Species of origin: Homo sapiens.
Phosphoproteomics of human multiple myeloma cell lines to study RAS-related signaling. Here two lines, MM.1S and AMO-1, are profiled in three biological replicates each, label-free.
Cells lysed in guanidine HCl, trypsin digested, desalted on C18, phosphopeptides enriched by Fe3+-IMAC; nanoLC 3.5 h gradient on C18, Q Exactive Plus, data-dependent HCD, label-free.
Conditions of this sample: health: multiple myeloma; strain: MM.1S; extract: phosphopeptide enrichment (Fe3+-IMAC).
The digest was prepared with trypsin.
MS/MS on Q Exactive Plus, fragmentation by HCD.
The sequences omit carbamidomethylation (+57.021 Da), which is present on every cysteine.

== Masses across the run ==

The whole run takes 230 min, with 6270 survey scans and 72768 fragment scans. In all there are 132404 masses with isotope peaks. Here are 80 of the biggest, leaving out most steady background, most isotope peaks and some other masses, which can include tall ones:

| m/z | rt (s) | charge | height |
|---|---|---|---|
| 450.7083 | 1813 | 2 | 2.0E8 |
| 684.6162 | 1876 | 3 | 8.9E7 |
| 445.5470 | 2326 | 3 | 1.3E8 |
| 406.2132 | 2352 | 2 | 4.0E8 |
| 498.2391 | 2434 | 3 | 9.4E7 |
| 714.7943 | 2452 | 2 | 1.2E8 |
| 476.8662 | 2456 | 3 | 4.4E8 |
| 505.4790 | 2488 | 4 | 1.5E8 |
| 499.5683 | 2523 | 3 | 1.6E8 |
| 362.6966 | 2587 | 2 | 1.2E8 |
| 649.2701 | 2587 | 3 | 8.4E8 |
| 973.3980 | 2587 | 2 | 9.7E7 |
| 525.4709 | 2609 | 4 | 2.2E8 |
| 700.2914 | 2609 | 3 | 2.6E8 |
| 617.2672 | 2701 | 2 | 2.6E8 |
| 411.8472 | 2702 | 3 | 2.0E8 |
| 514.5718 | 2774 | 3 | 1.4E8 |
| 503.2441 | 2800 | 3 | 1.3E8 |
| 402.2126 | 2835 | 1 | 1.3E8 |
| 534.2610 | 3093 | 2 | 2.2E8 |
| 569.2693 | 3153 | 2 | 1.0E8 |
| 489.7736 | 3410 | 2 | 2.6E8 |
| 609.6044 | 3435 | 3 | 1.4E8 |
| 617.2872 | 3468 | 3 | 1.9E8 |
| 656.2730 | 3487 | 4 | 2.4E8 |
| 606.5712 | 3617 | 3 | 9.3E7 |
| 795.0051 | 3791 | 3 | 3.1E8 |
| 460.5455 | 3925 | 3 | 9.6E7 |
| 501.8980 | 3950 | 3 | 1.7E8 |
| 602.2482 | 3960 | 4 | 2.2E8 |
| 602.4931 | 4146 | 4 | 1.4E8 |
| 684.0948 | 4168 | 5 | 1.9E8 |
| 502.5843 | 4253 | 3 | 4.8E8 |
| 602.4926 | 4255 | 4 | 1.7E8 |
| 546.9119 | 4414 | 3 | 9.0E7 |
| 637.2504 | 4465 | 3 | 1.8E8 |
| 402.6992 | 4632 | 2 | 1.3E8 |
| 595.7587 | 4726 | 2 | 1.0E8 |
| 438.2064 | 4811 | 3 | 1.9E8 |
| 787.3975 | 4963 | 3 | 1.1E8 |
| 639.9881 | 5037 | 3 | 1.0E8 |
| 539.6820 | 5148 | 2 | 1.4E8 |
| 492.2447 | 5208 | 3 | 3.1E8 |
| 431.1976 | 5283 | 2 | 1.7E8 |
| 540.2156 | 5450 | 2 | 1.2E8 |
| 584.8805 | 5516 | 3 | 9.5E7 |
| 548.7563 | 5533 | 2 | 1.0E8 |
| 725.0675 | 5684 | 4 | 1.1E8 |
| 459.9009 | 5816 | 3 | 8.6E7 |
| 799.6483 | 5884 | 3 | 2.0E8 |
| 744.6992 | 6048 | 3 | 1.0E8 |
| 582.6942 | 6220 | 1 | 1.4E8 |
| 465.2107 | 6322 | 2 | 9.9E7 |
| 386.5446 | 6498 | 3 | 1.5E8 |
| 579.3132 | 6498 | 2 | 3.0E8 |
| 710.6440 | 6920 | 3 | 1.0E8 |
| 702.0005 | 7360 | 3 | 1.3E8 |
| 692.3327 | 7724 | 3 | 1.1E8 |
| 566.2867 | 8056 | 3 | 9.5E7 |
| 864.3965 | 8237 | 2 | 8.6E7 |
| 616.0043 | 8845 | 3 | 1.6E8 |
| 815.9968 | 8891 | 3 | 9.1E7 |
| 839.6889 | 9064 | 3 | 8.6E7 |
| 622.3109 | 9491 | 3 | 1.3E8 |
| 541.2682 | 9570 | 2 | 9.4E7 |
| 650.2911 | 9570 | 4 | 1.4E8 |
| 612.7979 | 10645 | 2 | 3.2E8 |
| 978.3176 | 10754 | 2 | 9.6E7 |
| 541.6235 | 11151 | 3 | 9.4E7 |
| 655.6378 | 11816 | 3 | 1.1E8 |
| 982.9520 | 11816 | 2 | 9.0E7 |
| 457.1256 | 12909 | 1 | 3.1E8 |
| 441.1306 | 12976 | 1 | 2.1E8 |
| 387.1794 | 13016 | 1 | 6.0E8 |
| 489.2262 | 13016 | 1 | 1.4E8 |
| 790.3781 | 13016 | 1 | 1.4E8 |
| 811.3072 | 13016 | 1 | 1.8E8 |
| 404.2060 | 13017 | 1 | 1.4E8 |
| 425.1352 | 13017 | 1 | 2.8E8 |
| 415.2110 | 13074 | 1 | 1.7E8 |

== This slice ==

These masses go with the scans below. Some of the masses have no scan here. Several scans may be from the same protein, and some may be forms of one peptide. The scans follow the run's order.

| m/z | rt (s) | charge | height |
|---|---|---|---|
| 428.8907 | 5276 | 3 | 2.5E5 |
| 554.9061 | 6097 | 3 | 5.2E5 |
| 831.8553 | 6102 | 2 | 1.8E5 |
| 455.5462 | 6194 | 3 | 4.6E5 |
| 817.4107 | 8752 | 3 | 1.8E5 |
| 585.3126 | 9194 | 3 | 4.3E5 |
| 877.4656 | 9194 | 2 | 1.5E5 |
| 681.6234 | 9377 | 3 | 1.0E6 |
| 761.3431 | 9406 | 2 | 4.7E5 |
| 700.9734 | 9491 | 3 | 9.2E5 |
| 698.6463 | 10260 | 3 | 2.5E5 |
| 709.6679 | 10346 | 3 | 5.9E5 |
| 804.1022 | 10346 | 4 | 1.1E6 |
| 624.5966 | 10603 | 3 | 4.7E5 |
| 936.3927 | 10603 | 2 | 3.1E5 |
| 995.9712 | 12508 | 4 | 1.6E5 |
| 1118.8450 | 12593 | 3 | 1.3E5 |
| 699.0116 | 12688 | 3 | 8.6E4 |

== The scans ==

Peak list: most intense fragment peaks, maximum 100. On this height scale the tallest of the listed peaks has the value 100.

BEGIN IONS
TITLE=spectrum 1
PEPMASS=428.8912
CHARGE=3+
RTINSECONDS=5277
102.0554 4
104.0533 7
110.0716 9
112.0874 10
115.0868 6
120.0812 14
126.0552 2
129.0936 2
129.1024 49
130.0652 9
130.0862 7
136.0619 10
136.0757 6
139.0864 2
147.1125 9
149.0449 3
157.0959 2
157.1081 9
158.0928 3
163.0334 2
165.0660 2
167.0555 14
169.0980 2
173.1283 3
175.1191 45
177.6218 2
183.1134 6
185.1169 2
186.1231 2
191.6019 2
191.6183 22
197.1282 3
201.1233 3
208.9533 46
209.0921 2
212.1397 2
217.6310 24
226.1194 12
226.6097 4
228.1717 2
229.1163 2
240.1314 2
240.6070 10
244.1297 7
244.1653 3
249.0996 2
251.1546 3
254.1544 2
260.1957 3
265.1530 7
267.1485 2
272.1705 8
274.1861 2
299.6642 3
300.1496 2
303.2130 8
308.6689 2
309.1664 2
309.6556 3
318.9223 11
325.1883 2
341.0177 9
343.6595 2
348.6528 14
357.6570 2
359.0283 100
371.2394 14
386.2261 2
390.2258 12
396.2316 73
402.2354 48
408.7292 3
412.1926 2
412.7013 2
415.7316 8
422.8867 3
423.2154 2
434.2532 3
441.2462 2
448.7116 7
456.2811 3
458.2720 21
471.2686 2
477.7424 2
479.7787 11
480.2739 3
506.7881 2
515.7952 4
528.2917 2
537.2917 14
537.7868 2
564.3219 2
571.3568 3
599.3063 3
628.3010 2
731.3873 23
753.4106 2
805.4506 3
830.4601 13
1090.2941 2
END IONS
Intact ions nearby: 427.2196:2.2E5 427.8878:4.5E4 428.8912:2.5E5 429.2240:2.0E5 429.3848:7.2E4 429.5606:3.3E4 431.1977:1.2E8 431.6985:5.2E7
What each peak is: 112.09 -> Imm-R-NH3 | 120.08 -> Imm-F | 157.11 -> b2 2+ | 158.09 -> y1-NH3 | 175.12 -> y1 | 186.12 -> y3 2+ | 191.62 -> b3-H3PO4 2+ | 240.61 -> b3 2+ | 265.15 -> b4-H3PO4 2+ | 274.19 -> y2 | 308.67 -> b5-H3PO4 2+ | 348.65 -> b5-H2O 2+ | 357.66 -> b5 2+ | 371.24 -> y3 | 396.23 -> precursor-H3PO4 3+ | 408.73 -> b7-H3PO4 2+ | 422.89 -> precursor-H2O 3+ | 423.22 -> precursor-NH3 3+ | 441.25 -> y4-NH3 | 448.71 -> b7-H2O 2+ | 458.27 -> y4 | 506.79 -> b9-H3PO4 2+ | 515.80 -> y9-H3PO4 2+ | 571.36 -> y5 | 805.45 -> y7
Assignment: RRS(ph)FSISPVR - 0.99

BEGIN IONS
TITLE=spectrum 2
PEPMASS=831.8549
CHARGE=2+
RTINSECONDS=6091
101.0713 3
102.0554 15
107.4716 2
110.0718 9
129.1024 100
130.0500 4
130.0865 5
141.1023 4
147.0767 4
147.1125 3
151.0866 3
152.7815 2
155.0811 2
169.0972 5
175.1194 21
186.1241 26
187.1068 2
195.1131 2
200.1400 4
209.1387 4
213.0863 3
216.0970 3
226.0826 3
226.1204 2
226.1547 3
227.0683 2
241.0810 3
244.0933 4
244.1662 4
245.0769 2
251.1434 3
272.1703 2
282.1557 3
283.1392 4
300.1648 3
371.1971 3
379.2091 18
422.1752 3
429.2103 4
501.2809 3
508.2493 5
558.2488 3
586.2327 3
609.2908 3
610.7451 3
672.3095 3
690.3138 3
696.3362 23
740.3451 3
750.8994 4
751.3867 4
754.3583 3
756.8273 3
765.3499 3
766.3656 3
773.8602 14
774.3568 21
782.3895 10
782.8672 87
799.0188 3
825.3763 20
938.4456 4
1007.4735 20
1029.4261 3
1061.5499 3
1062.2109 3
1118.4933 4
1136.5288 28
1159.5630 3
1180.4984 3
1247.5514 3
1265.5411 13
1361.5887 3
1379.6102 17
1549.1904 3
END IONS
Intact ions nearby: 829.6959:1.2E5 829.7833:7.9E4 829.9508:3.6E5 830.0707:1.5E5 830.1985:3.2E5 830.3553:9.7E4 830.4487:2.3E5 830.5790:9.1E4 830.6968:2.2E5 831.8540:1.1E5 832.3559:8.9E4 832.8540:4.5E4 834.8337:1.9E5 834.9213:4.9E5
What each peak is: 102.06 -> Imm-E | 169.10 -> b2-NH3 | 175.12 -> y1 | 186.12 -> b2 | 216.10 -> internal NE-CO | 226.08 -> internal NE-H2O | 244.09 -> internal NE | 272.17 -> a3 | 282.16 -> b3-H2O | 283.14 -> b3-NH3 | 300.16 -> b3 | 379.21 -> y3 | 429.21 -> b4 | 508.25 -> y4 | 558.25 -> b5 | 609.29 -> y5 | 690.31 -> y12-H3PO4 2+ | 696.34 -> y6 | 740.35 -> b7-H3PO4 | 754.36 -> y13-H3PO4 2+ | 782.87 -> precursor-H3PO4 2+ | 825.38 -> y7 | 938.45 -> y8 | 1007.47 -> y9-H3PO4 | 1136.53 -> y10-H3PO4 | 1265.54 -> y11-H3PO4 | 1379.61 -> y12-H3PO4
Assignment: GKNEES(ph)LESTEGFR - 0.99

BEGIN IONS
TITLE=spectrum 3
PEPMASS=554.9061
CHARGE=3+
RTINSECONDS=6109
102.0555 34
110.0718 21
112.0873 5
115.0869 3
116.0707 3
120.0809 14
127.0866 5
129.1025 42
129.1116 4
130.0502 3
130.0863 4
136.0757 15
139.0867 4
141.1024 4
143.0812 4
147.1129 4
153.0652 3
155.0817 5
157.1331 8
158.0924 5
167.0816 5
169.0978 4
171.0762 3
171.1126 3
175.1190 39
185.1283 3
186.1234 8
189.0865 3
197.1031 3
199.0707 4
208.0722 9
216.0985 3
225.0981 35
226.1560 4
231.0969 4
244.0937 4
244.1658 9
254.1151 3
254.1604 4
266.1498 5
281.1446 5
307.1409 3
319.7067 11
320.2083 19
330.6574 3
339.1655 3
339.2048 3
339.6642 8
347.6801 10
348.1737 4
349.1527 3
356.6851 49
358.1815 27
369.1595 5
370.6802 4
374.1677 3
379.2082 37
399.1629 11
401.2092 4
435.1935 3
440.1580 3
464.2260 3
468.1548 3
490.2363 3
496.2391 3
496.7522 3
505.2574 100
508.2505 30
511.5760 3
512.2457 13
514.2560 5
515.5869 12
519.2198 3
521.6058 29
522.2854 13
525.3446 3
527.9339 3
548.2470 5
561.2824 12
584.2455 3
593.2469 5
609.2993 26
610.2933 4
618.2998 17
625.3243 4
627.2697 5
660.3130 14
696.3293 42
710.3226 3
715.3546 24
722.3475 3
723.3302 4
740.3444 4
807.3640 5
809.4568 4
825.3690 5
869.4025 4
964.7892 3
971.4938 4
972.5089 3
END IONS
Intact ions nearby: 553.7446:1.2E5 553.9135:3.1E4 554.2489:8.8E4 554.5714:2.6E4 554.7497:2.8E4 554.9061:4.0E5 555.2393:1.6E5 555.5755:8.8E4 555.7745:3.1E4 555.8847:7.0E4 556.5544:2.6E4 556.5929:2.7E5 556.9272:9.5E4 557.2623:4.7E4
The same neutral mass as scan 2, in a different charge state and at about the same time. Shared peaks include that scan's b2, y1, y3, y4, y5, y6 and y7.
What each peak is: 102.06 -> Imm-E | 112.09 -> Imm-R-NH3 | 120.08 -> Imm-F | 129.11 -> Imm-R | 158.09 -> y1-NH3 | 169.10 -> b2-NH3 | 175.12 -> y1 | 186.12 -> b2 | 339.66 -> y6-H2O 2+ | 370.68 -> b7-H3PO4 2+ | 379.21 -> y3 | 490.24 -> y4-H2O | 508.25 -> y4 | 609.30 -> y5 | 627.27 -> b6-H3PO4 | 696.33 -> y6 | 807.36 -> y7-H2O | 825.37 -> y7 | 869.40 -> b8-H3PO4
Assignment: GKNEES(ph)LESTEGFR - 0.99

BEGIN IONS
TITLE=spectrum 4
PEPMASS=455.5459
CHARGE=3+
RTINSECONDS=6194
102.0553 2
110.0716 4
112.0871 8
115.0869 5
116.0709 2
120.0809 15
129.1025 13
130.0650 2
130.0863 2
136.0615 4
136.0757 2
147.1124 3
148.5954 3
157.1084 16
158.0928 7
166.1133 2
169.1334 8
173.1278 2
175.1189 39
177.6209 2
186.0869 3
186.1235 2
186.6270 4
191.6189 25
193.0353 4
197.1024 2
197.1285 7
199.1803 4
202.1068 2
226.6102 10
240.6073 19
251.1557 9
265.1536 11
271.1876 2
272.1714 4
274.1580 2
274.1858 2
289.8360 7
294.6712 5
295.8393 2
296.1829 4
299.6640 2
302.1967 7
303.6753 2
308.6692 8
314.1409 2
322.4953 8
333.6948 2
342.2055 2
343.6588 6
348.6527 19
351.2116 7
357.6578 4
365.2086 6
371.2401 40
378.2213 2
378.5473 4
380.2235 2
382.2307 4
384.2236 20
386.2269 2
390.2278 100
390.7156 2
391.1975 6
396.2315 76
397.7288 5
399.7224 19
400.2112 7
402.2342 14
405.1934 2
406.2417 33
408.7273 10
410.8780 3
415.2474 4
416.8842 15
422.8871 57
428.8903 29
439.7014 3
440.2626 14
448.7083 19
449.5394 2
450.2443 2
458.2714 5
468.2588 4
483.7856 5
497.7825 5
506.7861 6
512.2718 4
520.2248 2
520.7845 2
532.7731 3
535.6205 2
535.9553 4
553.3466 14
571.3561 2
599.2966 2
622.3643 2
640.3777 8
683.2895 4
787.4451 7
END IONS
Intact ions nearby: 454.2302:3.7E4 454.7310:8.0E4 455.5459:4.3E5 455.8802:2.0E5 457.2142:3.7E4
Against scan 1, this peptide measures about 79.96 Da heavier. Recurring here: that scan's b2 2+, b3 2+, b5 2+, y1, y2, y3 and y3 2+.
What each peak is: 112.09 -> Imm-R-NH3 | 120.08 -> Imm-F | 148.60 -> b2-NH3 2+ | 157.11 -> b2 2+ | 158.09 -> y1-NH3 | 175.12 -> y1 | 186.12 -> y3 2+ | 191.62 -> b3-H3PO4 2+ | 240.61 -> b3 2+ | 265.15 -> b4-H3PO4 2+ | 274.19 -> y2 | 296.18 -> b2-NH3 | 308.67 -> b5-H3PO4 2+ | 314.14 -> b4 2+ | 348.65 -> b5-H2O 2+ | 357.66 -> b5 2+ | 365.21 -> b6-H3PO4 2+ | 371.24 -> y3 | 382.23 -> b3-H3PO4 | 405.19 -> b6-H2O 2+ | 422.89 -> precursor-H3PO4 3+ | 440.26 -> y4-H3PO4 | 448.71 -> b7-H3PO4 2+ | 449.54 -> precursor-H2O 3+ | 520.22 -> y4-H2O | 553.35 -> y5-H3PO4 | 640.38 -> y6-H3PO4 | 787.45 -> y7-H3PO4
Assignment: RRS(ph)FSIS(ph)PVR - 0.90 or RRS(ph)FS(ph)ISPVR - 0.05
Localization is not certain.

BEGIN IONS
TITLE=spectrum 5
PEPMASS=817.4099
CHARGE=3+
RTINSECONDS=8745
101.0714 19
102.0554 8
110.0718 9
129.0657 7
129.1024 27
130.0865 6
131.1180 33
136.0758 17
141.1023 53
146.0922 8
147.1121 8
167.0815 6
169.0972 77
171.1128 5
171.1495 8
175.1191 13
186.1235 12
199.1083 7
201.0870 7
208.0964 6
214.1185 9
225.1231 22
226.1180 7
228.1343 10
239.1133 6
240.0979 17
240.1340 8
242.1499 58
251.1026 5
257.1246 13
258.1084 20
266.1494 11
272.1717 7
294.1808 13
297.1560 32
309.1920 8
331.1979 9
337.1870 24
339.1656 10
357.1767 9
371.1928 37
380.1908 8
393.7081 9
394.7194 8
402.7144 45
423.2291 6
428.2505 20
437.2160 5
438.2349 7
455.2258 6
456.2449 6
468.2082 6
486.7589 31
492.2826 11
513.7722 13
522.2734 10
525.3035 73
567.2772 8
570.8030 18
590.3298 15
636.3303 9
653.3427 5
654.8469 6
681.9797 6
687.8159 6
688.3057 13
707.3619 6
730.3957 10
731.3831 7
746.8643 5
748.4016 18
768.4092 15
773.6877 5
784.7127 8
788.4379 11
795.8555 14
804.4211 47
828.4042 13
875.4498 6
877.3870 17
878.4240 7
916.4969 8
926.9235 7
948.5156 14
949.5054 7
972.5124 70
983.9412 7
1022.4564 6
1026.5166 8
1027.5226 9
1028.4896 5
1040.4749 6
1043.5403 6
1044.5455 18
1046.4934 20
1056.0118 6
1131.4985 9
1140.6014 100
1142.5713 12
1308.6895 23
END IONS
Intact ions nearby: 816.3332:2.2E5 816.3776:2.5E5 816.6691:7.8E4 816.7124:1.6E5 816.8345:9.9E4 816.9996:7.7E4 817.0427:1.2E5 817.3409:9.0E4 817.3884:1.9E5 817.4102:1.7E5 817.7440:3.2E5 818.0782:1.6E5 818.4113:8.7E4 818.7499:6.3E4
What each peak is: 101.07 -> a1 | 175.12 -> y1 | 239.11 -> b2-H2O | 240.10 -> b2-NH3 | 240.13 -> internal APA | 257.12 -> b2 | 266.15 -> internal PAP | 297.16 -> internal PAQ | 337.19 -> internal PAPA | 371.19 -> internal PATT | 393.71 -> y8-H2O 2+ | 402.71 -> y8 2+ | 437.22 -> b4-H2O | 438.23 -> y9 2+ | 455.23 -> b4 | 486.76 -> y10 2+ | 522.27 -> y11 2+ | 570.80 -> y12 2+ | 636.33 -> y6 | 654.85 -> y14 2+ | 688.31 -> internal PLT(ph)PAQ | 707.36 -> y7 | 748.40 -> b7-H3PO4 | 804.42 -> y8 | 875.45 -> y9 | 916.50 -> b9-H3PO4 | 949.51 -> y20-H3PO4 2+ | 972.51 -> y10 | 1026.52 -> y11-NH3 | 1027.52 -> y11-NH3 13C | 1043.54 -> y11 | 1044.55 -> b10-H3PO4 | 1140.60 -> y12 | 1308.69 -> y14
Assignment: QQPTPLT(ph)PAQPAPAPAPATTTGTR - 0.95

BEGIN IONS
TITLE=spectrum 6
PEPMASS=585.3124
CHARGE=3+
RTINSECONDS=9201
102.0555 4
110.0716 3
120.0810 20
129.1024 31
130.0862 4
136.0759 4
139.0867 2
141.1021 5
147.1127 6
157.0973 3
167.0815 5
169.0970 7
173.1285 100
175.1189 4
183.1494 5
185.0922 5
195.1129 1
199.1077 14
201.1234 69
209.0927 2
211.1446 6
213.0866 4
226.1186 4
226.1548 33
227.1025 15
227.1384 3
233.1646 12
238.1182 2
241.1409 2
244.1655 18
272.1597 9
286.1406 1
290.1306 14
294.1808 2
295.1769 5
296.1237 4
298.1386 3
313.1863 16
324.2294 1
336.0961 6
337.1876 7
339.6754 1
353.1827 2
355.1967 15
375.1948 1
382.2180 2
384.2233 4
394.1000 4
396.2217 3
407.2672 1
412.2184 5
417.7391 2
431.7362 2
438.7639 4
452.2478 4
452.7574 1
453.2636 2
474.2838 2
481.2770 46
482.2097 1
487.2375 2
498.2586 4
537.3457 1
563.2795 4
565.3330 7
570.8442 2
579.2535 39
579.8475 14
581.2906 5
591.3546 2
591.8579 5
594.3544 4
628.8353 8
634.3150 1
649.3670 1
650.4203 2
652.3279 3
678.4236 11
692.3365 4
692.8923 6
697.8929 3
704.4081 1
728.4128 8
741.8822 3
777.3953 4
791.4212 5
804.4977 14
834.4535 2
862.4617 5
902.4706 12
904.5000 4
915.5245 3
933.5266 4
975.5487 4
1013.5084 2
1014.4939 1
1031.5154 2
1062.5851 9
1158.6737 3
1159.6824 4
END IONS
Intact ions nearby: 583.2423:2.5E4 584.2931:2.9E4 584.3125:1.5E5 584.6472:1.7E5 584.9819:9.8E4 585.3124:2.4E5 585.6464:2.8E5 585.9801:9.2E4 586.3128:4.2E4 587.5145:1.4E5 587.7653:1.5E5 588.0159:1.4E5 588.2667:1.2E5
What each peak is: 102.06 -> Imm-E | 129.10 -> y1-H2O | 130.09 -> y1-NH3 | 141.10 -> internal AP-CO | 147.11 -> y1 | 157.10 -> y3-H3PO4 2+ | 169.10 -> internal AP | 173.13 -> a2 | 183.15 -> internal PL-CO | 199.11 -> internal PE-CO | 201.12 -> b2 | 209.09 -> internal PE-H2O | 211.14 -> internal PL | 226.15 -> y2-H2O | 227.10 -> internal PE | 227.14 -> y2-NH3 | 241.14 -> y5-H3PO4 2+ | 244.17 -> y2 | 272.16 -> b3 | 290.13 -> y5 2+ | 298.14 -> internal APE | 313.19 -> y3-H3PO4 | 324.23 -> internal PLI | 336.10 -> internal PAS(ph) | 337.19 -> internal EPK-H2O | 355.20 -> internal EPK | 384.22 -> y4-H3PO4 | 452.25 -> internal PEPK | 481.28 -> y5-H3PO4 | 498.26 -> b5 | 565.33 -> internal PKEPL | 579.25 -> y5 | 579.85 -> y11-H3PO4 2+ | 581.29 -> internal PEPKE | 594.35 -> y6-H3PO4 | 628.84 -> y11 2+ | 692.34 -> y6 | 692.89 -> y13-H3PO4 2+ | 728.41 -> y14-H3PO4 2+ | 741.88 -> y13 2+ | 777.40 -> y14 2+ | 804.50 -> y8-H3PO4 | 902.47 -> y8 | 1013.51 -> y9-H2O | 1014.49 -> y9-NH3 | 1031.52 -> y9 | 1062.59 -> b10
Assignment: SLAPEPKEPLIPAS(ph)PK - 0.99

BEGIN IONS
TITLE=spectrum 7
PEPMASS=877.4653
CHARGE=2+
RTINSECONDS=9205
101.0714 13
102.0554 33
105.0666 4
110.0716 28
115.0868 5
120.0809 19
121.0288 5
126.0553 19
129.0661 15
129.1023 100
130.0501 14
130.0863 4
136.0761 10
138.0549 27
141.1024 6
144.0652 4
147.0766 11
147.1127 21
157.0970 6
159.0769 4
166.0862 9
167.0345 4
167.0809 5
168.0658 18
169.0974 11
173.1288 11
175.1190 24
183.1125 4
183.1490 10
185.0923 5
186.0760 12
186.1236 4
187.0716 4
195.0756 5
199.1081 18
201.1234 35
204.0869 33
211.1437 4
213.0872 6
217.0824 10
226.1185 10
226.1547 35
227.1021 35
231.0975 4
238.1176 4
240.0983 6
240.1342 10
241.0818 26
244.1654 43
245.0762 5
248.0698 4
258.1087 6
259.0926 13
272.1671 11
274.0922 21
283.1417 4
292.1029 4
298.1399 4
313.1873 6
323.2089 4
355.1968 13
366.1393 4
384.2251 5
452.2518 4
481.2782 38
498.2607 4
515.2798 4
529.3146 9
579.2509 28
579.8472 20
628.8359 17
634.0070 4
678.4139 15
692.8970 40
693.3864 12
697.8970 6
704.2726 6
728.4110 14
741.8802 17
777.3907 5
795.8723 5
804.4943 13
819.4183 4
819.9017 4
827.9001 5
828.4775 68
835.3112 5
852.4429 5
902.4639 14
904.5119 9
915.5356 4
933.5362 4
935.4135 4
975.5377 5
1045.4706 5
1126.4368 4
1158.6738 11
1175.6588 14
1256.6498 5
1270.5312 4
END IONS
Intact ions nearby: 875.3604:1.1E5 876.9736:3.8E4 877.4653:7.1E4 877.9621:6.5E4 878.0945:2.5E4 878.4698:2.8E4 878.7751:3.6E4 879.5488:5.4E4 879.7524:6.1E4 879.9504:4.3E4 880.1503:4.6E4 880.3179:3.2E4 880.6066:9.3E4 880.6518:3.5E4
Same neutral mass as scan 6, at another charge and at about the same time. Recurring here: scan 6's b5, y1, y2, y5, y8, y11 2+, y13 2+ and y14 2+.
What each peak is: 102.06 -> Imm-E | 129.10 -> y1-H2O | 130.09 -> y1-NH3 | 147.11 -> y1 | 173.13 -> a2 | 183.11 -> b2-H2O | 201.12 -> b2 | 226.15 -> y2-H2O | 244.17 -> y2 | 298.14 -> internal APE | 313.19 -> y3-H3PO4 | 355.20 -> internal EPK | 384.23 -> y4-H3PO4 | 452.25 -> internal PEPK | 481.28 -> y5-H3PO4 | 498.26 -> b5 | 579.25 -> y5 | 579.85 -> y11-H3PO4 2+ | 628.84 -> y11 2+ | 678.41 -> internal PKEPLI | 692.90 -> y13-H3PO4 2+ | 728.41 -> y14-H3PO4 2+ | 741.88 -> y13 2+ | 777.39 -> y14 2+ | 804.49 -> y8-H3PO4 | 828.48 -> precursor-H3PO4 2+ | 852.44 -> b8 | 902.46 -> y8 | 933.54 -> y9-H3PO4 | 1158.67 -> y11-H3PO4 | 1175.66 -> b11 | 1256.65 -> y11
Assignment: SLAPEPKEPLIPAS(ph)PK - 0.99

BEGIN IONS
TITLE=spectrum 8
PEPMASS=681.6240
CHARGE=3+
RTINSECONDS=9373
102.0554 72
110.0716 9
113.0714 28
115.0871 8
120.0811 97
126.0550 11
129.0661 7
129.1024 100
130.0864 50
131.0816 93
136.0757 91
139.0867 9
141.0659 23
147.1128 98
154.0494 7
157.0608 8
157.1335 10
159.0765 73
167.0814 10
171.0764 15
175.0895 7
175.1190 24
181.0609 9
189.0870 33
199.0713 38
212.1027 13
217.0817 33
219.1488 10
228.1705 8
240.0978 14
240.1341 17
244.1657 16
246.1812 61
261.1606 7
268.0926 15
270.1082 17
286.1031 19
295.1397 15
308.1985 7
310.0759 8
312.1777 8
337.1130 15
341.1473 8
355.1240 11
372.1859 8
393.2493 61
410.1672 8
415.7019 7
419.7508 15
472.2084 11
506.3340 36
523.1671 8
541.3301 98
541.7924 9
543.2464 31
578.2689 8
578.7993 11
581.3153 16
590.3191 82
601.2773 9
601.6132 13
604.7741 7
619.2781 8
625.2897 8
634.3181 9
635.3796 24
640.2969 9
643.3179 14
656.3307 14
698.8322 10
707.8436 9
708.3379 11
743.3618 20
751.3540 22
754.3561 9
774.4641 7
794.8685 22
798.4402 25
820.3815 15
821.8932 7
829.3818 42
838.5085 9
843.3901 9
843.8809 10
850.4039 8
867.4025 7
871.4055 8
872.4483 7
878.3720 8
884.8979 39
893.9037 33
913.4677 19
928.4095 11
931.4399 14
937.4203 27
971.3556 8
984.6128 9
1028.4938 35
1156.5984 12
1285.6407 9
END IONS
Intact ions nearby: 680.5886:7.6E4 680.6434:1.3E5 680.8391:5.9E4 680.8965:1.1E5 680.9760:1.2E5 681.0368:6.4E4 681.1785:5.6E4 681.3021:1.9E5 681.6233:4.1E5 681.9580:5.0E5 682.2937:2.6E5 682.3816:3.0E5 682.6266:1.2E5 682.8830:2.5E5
What each peak is: 102.06 -> Imm-E | 120.08 -> Imm-F | 129.10 -> y1-H2O | 130.09 -> y1-NH3 | 131.08 -> a2 | 136.08 -> Imm-Y | 141.07 -> b2-H2O | 147.11 -> y1 | 159.08 -> b2 | 189.09 -> internal SE-CO | 199.07 -> internal SE-H2O | 217.08 -> internal SE | 228.17 -> y2-H2O | 246.18 -> y2 | 261.16 -> internal IF | 270.11 -> b3-H2O | 393.25 -> y3 | 506.33 -> y4 | 523.17 -> internal DDYE | 578.80 -> y9 2+ | 634.32 -> y10-H2O 2+ | 635.38 -> y5 | 643.32 -> y10 2+ | 698.83 -> y11-H2O 2+ | 707.84 -> y11 2+ | 751.35 -> y12 2+ | 794.87 -> y13 2+ | 798.44 -> y6 | 829.38 -> y14-H3PO4 2+ | 878.37 -> y14 2+ | 893.90 -> y15-H3PO4 2+ | 913.47 -> y7 | 937.42 -> y16-H3PO4 2+ | 1028.49 -> y8 | 1156.60 -> y9 | 1285.64 -> y10
Assignment: ASES(ph)SSEEKDDYEIFVK - 0.85 or ASESS(ph)SEEKDDYEIFVK - 0.10
Localization is not certain.

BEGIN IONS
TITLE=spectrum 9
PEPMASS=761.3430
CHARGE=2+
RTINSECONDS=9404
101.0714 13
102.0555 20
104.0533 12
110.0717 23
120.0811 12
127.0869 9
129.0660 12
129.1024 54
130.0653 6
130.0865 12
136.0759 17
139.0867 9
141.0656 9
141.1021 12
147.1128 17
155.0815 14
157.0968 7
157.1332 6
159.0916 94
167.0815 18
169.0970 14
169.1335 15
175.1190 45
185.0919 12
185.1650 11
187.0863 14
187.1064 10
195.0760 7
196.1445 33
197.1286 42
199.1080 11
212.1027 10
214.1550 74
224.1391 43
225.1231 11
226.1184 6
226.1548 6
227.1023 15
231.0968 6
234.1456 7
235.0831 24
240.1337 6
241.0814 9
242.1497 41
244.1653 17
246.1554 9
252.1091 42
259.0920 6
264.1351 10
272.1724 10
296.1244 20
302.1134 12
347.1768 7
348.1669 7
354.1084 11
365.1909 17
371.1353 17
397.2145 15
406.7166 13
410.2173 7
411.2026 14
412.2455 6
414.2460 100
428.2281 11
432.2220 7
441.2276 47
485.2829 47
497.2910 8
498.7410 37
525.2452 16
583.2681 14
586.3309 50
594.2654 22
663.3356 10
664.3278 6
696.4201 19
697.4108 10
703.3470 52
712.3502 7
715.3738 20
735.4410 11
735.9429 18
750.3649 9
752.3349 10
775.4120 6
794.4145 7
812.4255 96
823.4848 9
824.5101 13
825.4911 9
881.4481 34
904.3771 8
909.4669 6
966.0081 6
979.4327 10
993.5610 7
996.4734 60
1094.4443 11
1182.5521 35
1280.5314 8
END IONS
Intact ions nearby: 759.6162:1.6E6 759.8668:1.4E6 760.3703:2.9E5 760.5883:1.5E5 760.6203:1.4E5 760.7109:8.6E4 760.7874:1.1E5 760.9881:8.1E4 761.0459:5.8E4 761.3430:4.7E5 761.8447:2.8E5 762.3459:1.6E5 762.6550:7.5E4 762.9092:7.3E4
What each peak is: 101.07 -> a1 | 102.06 -> Imm-E | 141.10 -> internal AP-CO | 159.09 -> Imm-W | 169.10 -> internal AP | 175.12 -> y1 | 199.11 -> internal PE-CO | 214.16 -> a2 | 224.14 -> b2-H2O | 225.12 -> b2-NH3 | 227.10 -> internal PE | 231.10 -> internal ET | 240.13 -> internal APA | 242.15 -> b2 | 246.16 -> y2 | 302.11 -> internal WD | 406.72 -> y8 2+ | 410.22 -> b3-H2O | 411.20 -> b3-NH3 | 414.25 -> y4 | 428.23 -> b3 | 441.23 -> y9-H3PO4 2+ | 485.28 -> y5 | 498.74 -> y10-H3PO4 2+ | 525.25 -> b4-H2O | 586.33 -> y6 | 712.35 -> precursor-H3PO4 2+ | 715.37 -> y7 | 752.33 -> precursor-H2O 2+ | 794.41 -> y8-H2O | 812.43 -> y8 | 881.45 -> y9-H3PO4 | 979.43 -> y9 | 996.47 -> y10-H3PO4 | 1094.44 -> y10 | 1182.55 -> y11-H3PO4 | 1280.53 -> y11
Assignment: QLWDS(ph)PETAPAAR - 0.99

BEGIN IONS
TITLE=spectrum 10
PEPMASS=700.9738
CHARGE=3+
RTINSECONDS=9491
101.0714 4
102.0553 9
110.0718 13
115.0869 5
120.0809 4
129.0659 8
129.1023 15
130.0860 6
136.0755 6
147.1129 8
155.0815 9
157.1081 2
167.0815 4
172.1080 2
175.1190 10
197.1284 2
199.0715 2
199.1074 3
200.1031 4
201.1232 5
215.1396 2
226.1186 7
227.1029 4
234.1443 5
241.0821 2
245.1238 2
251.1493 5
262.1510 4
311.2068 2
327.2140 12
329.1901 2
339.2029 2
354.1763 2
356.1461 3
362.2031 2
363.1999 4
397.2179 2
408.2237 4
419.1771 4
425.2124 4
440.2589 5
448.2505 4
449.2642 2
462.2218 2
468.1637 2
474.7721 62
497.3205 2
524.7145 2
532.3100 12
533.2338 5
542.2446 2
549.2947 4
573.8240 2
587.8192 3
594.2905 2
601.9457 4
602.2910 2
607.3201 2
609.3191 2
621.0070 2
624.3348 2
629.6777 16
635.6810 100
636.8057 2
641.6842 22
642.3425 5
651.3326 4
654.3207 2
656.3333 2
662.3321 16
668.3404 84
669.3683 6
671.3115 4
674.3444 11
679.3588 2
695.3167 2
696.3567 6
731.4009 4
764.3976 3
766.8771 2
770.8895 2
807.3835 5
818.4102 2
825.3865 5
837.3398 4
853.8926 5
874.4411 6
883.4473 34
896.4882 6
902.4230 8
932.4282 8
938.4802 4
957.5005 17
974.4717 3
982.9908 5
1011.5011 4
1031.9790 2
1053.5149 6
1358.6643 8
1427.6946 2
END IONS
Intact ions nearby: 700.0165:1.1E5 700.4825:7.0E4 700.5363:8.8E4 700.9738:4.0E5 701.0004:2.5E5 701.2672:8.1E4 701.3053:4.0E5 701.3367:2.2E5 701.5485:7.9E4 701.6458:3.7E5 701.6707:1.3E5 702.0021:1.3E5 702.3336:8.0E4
What each peak is: 102.06 -> Imm-E | 110.07 -> Imm-H | 120.08 -> Imm-F | 129.10 -> y1-H2O | 130.09 -> y1-NH3 | 147.11 -> y1 | 419.18 -> b8-H3PO4 2+ | 468.16 -> b8 2+ | 524.71 -> b9 2+ | 533.23 -> b10-H3PO4 2+ | 609.32 -> y5 | 696.36 -> y6 | 807.38 -> y7-H2O | 825.39 -> y7 | 837.34 -> b8-H3PO4 | 938.48 -> y8 | 1053.51 -> y9
Assignment: TKS(ph)HDDGNIDLESDSFLK - 0.50 or T(ph)KSHDDGNIDLESDSFLK - 0.40
Localization is not certain.

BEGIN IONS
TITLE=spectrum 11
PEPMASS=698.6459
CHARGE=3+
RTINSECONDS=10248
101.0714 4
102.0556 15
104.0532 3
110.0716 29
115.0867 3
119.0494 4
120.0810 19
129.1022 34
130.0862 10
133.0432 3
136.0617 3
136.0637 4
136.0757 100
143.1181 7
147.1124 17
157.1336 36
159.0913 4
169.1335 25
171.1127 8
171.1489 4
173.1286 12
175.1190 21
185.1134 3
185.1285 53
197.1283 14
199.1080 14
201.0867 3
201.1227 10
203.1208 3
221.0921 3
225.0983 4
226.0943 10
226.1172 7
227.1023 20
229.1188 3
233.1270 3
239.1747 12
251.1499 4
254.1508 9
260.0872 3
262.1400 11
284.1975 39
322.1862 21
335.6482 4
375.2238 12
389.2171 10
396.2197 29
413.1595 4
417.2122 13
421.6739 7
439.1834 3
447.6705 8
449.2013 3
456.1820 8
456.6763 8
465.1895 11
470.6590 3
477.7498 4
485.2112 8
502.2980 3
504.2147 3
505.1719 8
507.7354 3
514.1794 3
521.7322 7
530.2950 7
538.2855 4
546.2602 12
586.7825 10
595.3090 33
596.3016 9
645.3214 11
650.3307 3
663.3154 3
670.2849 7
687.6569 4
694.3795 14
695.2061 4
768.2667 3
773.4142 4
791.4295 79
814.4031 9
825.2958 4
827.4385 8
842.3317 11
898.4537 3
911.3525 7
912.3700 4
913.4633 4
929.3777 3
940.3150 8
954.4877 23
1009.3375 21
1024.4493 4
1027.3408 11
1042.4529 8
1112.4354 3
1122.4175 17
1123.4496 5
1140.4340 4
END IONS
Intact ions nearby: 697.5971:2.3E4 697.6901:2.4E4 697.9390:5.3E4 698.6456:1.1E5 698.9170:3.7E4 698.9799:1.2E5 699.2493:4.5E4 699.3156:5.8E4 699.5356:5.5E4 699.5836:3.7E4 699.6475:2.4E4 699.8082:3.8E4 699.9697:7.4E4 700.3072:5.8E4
What each peak is: 101.07 -> Imm-Q | 129.10 -> y1-H2O | 130.09 -> y1-NH3 | 136.08 -> Imm-Y | 147.11 -> y1 | 169.13 -> internal PV-CO | 173.13 -> internal SL-CO | 197.13 -> internal PV | 201.12 -> internal SL | 221.09 -> internal GY | 229.12 -> internal LD | 254.15 -> internal PVG | 260.09 -> internal GDS | 262.14 -> y2 | 335.65 -> b7-H3PO4 2+ | 375.22 -> y3 | 396.22 -> y7 2+ | 417.21 -> internal YPVG | 421.67 -> b9-H3PO4 2+ | 449.20 -> internal GYLD | 465.19 -> b10-H3PO4 2+ | 470.66 -> b9 2+ | 477.75 -> y8 2+ | 485.21 -> b5-H3PO4 | 505.17 -> b10-H2O 2+ | 514.18 -> b10 2+ | 521.73 -> b11-H3PO4 2+ | 530.30 -> internal PVGYL | 538.29 -> y4 | 595.31 -> y5 | 645.32 -> internal PVGYLD | 670.28 -> b7-H3PO4 | 694.38 -> y6 | 768.27 -> b7 | 773.41 -> y7-H2O | 791.43 -> y7 | 825.30 -> b8 | 842.33 -> b9-H3PO4 | 929.38 -> b10-H3PO4 | 940.32 -> b9 | 954.49 -> y8 | 1009.34 -> b10-H2O | 1027.34 -> b10 | 1042.45 -> b11-H3PO4 | 1112.44 -> a11 | 1122.42 -> b11-H2O | 1140.43 -> b11
Assignment: SDRGS(ph)GQGDSLYPVGYLDK - 0.75 or S(ph)DRGSGQGDSLYPVGYLDK - 0.25
Localization is not certain.

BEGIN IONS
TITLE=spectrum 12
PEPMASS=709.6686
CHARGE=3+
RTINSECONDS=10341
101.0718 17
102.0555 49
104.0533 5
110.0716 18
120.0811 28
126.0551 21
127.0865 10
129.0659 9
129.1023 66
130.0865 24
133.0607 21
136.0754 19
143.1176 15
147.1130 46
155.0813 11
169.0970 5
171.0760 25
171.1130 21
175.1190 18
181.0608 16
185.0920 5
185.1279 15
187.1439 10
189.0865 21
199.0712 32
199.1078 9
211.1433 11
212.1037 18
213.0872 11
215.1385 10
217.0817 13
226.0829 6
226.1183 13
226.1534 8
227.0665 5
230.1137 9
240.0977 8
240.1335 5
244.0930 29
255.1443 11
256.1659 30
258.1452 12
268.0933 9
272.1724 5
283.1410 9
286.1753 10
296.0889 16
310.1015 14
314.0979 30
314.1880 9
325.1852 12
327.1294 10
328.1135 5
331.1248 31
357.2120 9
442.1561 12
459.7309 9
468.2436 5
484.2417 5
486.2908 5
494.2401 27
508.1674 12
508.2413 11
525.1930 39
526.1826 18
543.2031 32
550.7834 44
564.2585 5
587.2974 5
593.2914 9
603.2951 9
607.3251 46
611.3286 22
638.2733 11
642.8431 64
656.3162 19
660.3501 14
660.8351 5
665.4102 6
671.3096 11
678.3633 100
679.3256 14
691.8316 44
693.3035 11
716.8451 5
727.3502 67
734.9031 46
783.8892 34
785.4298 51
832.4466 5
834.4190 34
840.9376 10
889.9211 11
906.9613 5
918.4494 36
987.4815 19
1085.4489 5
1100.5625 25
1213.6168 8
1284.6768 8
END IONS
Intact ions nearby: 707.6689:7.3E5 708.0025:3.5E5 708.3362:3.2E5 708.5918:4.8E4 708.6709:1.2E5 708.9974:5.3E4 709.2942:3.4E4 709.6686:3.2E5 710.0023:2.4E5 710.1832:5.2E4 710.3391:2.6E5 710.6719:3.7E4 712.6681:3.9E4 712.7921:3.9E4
What each peak is: 101.07 -> Imm-Q | 102.06 -> a1 | 129.10 -> y1-H2O | 130.09 -> y1-NH3 | 147.11 -> y1 | 185.13 -> internal LA | 187.14 -> internal TL-CO | 189.09 -> a2 | 199.07 -> b2-H2O | 215.14 -> internal TL | 217.08 -> b2 | 226.15 -> internal PK | 230.11 -> y5-H2O 2+ | 244.09 -> internal DQ | 256.17 -> internal LAA | 258.15 -> y2-H2O | 286.18 -> internal TLA | 314.10 -> b3-H2O | 331.12 -> internal SDQ | 357.21 -> internal TLAA | 442.16 -> b4-H2O | 459.73 -> y9 2+ | 494.24 -> y10-H3PO4 2+ | 543.20 -> b5-H2O | 550.78 -> y11-H3PO4 2+ | 564.26 -> y6 | 607.33 -> y12-H3PO4 2+ | 642.84 -> y13-H3PO4 2+ | 656.32 -> y12 2+ | 678.36 -> y14-H3PO4 2+ | 691.83 -> y13 2+ | 693.30 -> y7 | 727.35 -> y14 2+ | 734.90 -> y15-H3PO4 2+ | 783.89 -> y15 2+ | 785.43 -> y16-H3PO4 2+ | 834.42 -> y16 2+ | 889.92 -> y17-NH3 2+ | 906.96 -> y18-H3PO4 2+ | 918.45 -> y9 | 987.48 -> y10-H3PO4 | 1085.45 -> y10 | 1100.56 -> y11-H3PO4 | 1284.68 -> y13-H3PO4
Assignment: ESDQTLAALLS(ph)PKESSGGEK - 0.99

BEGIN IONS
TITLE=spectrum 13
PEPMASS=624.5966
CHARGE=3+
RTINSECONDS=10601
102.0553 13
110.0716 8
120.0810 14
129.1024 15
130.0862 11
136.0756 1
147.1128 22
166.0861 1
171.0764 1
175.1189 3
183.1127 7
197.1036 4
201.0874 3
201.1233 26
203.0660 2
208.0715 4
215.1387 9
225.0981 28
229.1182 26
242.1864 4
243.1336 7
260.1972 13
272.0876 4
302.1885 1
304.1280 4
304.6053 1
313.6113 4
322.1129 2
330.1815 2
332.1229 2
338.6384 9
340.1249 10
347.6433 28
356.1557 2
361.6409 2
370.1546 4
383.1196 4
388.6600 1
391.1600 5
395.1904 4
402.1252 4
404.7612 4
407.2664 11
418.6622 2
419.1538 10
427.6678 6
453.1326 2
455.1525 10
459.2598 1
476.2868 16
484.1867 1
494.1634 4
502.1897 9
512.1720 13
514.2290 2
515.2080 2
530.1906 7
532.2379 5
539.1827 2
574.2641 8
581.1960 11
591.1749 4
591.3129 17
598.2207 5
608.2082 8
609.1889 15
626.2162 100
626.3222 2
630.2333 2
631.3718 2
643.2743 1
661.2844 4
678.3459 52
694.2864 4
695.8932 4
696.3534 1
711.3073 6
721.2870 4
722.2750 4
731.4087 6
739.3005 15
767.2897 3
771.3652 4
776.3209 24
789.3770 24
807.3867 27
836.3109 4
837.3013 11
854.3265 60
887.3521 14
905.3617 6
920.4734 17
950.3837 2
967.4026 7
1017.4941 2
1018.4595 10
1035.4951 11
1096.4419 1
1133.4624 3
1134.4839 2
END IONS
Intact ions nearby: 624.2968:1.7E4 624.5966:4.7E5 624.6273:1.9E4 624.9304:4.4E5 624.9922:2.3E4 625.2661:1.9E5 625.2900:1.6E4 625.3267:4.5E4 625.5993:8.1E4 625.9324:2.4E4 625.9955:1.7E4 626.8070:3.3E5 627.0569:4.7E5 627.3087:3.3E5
What each peak is: 102.06 -> Imm-E | 110.07 -> Imm-H | 120.08 -> Imm-F | 129.10 -> y1-H2O | 130.09 -> y1-NH3 | 147.11 -> y1 | 197.10 -> a2 | 201.12 -> internal ID-CO | 203.07 -> internal SD | 215.14 -> internal LE-CO | 225.10 -> b2 | 229.12 -> internal ID | 242.19 -> y2-H2O | 243.13 -> internal LE | 260.20 -> y2 | 304.61 -> b6-H2O 2+ | 313.61 -> b6 2+ | 322.11 -> b3-H2O | 340.12 -> b3 | 361.64 -> b7-NH3 2+ | 370.15 -> b7 2+ | 388.66 -> y6 2+ | 402.13 -> internal DDGN | 407.27 -> y3 | 418.66 -> b8-H2O 2+ | 419.15 -> b8-NH3 2+ | 427.67 -> b8 2+ | 455.15 -> b4 | 476.29 -> y4-H3PO4 | 494.16 -> b5-H2O | 512.17 -> b5 | 574.26 -> y4 | 591.31 -> y5-H3PO4 | 598.22 -> a6 | 608.21 -> b6-H2O | 609.19 -> b6-NH3 | 626.22 -> b6 | 678.35 -> y6-H3PO4 | 711.31 -> a7 | 721.29 -> b7-H2O | 722.28 -> b7-NH3 | 739.30 -> b7 | 776.32 -> y6 | 807.39 -> y7-H3PO4 | 836.31 -> b8-H2O | 837.30 -> b8-NH3 | 854.33 -> b8 | 887.35 -> y7-H2O | 905.36 -> y7 | 920.47 -> y8-H3PO4 | 950.38 -> b9-NH3 | 967.40 -> b9 | 1018.46 -> y8 | 1035.50 -> y9-H3PO4 | 1096.44 -> b10 | 1133.46 -> y9
Assignment: SHDDGNIDLESDS(ph)FLK - 0.99

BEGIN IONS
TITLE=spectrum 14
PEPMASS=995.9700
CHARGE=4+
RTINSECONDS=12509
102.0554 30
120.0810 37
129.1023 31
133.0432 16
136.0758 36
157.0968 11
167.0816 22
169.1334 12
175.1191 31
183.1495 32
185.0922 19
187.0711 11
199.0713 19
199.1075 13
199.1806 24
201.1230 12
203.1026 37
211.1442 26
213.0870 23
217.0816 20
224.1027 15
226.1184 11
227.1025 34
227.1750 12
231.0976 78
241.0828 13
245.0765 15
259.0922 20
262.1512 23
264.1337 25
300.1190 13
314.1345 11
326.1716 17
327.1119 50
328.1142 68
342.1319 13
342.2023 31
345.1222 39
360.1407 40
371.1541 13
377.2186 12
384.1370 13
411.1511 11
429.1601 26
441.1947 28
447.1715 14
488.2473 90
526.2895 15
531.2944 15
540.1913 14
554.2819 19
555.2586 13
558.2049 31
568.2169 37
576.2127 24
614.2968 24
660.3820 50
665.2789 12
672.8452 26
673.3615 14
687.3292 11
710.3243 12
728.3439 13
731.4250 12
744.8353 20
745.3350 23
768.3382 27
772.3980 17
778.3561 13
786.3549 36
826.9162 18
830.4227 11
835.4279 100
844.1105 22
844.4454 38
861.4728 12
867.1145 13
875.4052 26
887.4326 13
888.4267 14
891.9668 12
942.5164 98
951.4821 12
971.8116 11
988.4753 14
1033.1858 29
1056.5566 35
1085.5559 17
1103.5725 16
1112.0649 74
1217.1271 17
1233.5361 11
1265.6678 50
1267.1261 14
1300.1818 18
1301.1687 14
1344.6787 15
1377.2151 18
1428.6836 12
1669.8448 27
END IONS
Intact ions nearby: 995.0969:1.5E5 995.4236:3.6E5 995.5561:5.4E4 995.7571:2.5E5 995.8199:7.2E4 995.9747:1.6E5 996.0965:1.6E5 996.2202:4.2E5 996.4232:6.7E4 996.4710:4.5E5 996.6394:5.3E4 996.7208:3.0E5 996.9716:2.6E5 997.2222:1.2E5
What each peak is: 102.06 -> Imm-E | 120.08 -> Imm-F | 133.04 -> Imm-C(cam) | 157.10 -> internal PS-CO | 167.08 -> internal PS-H2O | 175.12 -> y1 | 183.15 -> internal PL-CO | 185.09 -> internal PS | 199.07 -> internal ES-H2O | 199.11 -> internal EP-CO | 199.18 -> internal LL-CO | 203.10 -> a2 | 211.14 -> internal PL | 213.09 -> b2-H2O | 217.08 -> internal ES | 227.10 -> internal EP | 227.18 -> internal LL | 231.10 -> b2 | 241.08 -> internal EE-H2O | 259.09 -> internal EE | 314.13 -> internal SEP | 326.17 -> internal LPD | 327.11 -> internal PSC-H2O | 328.11 -> internal PDD | 342.13 -> b3-H2O | 342.20 -> internal DLL | 345.12 -> internal PSC | 360.14 -> b3 | 429.16 -> b4-H2O | 441.19 -> internal LPDD | 447.17 -> b4 | 554.28 -> internal PDDLL | 555.26 -> internal PLPSC | 558.20 -> b5-H2O | 576.21 -> b5 | 614.30 -> internal PLDCK | 660.38 -> y5 | 672.85 -> y11 2+ | 728.34 -> internal PLDCKN | 731.43 -> y6 | 768.34 -> b7-H2O | 786.35 -> b7 | 826.92 -> y14-NH3 2+ | 835.43 -> y14 2+ | 844.11 -> y22 3+ | 844.45 -> y22 3+ 13C | 891.97 -> y15 2+ | 942.52 -> y8 | 1056.56 -> y9 | 1112.06 -> y19 2+ | 1217.13 -> y21 2+ | 1265.67 -> y22 2+ | 1300.18 -> y23-H3PO4 2+ | 1344.68 -> y11 | 1377.22 -> y25-H3PO4 2+ | 1669.84 -> y14
Assignment: TEESEPLPSCPGS(ph)PPLPDDLLPLDCKNPNAPFQIR - 0.90 or TEESEPLPS(ph)CPGSPPLPDDLLPLDCKNPNAPFQIR - 0.05
Localization is not certain.

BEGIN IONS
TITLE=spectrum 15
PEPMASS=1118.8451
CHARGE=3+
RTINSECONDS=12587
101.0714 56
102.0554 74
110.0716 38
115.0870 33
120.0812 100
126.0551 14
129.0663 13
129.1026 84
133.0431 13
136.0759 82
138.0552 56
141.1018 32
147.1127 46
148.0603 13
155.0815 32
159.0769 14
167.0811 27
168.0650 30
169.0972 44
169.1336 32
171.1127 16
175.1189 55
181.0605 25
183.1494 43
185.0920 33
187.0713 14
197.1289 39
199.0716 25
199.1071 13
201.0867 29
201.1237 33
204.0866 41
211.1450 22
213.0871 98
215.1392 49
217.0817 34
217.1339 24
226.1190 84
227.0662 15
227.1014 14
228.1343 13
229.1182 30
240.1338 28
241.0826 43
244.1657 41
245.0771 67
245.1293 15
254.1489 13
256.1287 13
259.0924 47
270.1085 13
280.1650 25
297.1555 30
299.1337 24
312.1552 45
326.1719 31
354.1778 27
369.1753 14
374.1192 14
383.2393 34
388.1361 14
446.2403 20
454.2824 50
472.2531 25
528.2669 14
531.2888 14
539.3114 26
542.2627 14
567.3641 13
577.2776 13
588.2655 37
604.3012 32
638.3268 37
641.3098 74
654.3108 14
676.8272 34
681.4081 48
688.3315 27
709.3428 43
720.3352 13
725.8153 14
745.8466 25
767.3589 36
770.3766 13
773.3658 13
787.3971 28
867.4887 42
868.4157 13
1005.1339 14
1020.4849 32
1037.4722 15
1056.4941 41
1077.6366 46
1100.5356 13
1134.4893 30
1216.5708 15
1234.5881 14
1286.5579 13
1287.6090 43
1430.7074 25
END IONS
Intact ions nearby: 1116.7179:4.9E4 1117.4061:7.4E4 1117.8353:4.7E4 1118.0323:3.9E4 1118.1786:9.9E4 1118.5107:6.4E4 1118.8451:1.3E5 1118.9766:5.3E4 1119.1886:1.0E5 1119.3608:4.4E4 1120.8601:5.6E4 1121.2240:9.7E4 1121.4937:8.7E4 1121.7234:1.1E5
What each peak is: 101.07 -> Imm-Q | 102.06 -> Imm-E | 110.07 -> Imm-H | 120.08 -> Imm-F | 129.10 -> y1-H2O | 147.11 -> y1 | 217.13 -> a2 | 245.13 -> b2 | 297.16 -> internal PQA | 299.13 -> internal PSN | 383.24 -> y3 | 454.28 -> y4 | 539.31 -> y9 2+ | 542.26 -> b5-NH3 | 567.36 -> y5 | 681.41 -> y6 | 688.33 -> b6 | 770.38 -> b7-NH3 | 787.40 -> b7 | 867.49 -> y7 | 1056.49 -> b10-H3PO4 | 1077.64 -> y9 | 1100.54 -> y20 2+ | 1430.71 -> y12
Assignment: FPSNLEVEAS(ph)PQASSAEVN(deam)AS(ph)PLWNLAHVK selected as M+1 - 0.65 or FPSNLEVEAS(ph)PQASSAEVNAS(ph)PLWNLAHVK selected as M+2 - 0.15
A deamidated peptide is hard to tell from a heavier isotope of the unmodified one.

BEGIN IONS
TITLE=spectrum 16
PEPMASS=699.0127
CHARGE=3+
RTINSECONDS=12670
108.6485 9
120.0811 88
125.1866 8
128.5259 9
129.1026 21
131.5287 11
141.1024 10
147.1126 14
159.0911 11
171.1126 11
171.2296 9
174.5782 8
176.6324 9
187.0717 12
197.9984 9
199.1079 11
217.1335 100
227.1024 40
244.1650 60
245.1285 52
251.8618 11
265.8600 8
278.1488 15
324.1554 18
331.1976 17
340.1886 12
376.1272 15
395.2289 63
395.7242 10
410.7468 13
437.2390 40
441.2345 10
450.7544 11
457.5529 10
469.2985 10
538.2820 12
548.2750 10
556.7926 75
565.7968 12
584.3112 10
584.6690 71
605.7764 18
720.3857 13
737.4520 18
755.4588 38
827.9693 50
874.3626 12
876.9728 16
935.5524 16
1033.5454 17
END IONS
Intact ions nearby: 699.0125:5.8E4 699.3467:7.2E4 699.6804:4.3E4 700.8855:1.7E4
What each peak is: 120.08 -> Imm-F | 129.10 -> y1-H2O | 147.11 -> y1 | 171.11 -> internal PT-CO | 199.11 -> internal PT | 217.13 -> a2 | 227.10 -> internal PE | 244.17 -> y2 | 245.13 -> b2 | 324.16 -> internal PPE | 331.20 -> y3 | 340.19 -> internal PEI | 376.13 -> internal T(ph)PP | 437.24 -> internal PPEI | 441.23 -> internal PEIT | 556.79 -> y10-H2O 2+ | 565.80 -> y10 2+ | 584.31 -> b5 | 737.45 -> y7-H2O | 755.46 -> y7 | 876.97 -> y16-H3PO4 2+ | 935.55 -> y9-H3PO4 | 1033.55 -> y9
Assignment: FPPEITVT(ph)PPT(ph)PTLLSPK - 0.70 or FPPEIT(ph)VTPPT(ph)PTLLSPK - 0.10 or FPPEITVT(ph)PPTPT(ph)LLSPK - 0.05
Localization is not certain.

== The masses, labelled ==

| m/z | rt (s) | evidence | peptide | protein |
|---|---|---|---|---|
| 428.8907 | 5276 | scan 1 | RRS(ph)FSISPVR | SON |
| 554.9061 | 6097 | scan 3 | GKNEES(ph)LESTEGFR | CABIN1 |
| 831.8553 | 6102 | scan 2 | GKNEES(ph)LESTEGFR | CABIN1 |
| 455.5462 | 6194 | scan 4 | RRS(ph)FSIS(ph)PVR (site uncertain) | SON |
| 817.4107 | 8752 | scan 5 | QQPTPLT(ph)PAQPAPAPAPATTTGTR | CABIN1 |
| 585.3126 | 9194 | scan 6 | SLAPEPKEPLIPAS(ph)PK | FHOD1 |
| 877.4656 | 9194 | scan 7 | SLAPEPKEPLIPAS(ph)PK | FHOD1 |
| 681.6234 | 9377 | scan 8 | ASES(ph)SSEEKDDYEIFVK (site uncertain) | SON |
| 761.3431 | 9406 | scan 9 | QLWDS(ph)PETAPAAR | FHOD1 |
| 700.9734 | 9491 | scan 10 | TKS(ph)HDDGNIDLESDSFLK (site uncertain) | SON |
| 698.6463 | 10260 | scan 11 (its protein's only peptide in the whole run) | SDRGS(ph)GQGDSLYPVGYLDK (site uncertain) | EMC4 (rests on one peptide) |
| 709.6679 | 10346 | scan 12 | ESDQTLAALLS(ph)PKESSGGEK | SON |
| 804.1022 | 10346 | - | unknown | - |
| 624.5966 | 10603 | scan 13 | SHDDGNIDLESDS(ph)FLK | SON |
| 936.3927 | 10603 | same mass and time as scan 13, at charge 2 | SHDDGNIDLESDS(ph)FLK | SON |
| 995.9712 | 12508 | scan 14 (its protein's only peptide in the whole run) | TEESEPLPSCPGS(ph)PPLPDDLLPLDCKNPNAPFQIR (site uncertain) | SUPT7L (rests on one peptide) |
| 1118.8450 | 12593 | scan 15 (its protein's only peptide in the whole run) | FPSNLEVEAS(ph)PQASSAEVN(deam)AS(ph)PLWNLAHVK selected as M+1 (uncertain) | SUPT7L, if the peptide is right (rests on one peptide) |
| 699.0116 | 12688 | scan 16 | FPPEITVT(ph)PPT(ph)PTLLSPK (site uncertain) | CABIN1 |

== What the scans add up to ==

- Scans 1, 4, 8, 10, 12 and 13: 5 peptides of Protein SON (SON, P18583). These scans cover residues 140-157, 1687-1706, 1779-1795 and 2007-2016 of its 2426 residues.
- Scans 2, 3, 5 and 16: 3 peptides of Calcineurin-binding protein cabin-1 (CABIN1, Q9Y6J0). These scans cover residues 1434-1447, 1808-1831 and 2144-2161 of its 2220 residues.
- Scans 6, 7 and 9: 2 peptides of FH1/FH2 domain-containing protein 1 (FHOD1, Q9Y613). These scans cover residues 482-494 and 510-525 of its 1164 residues.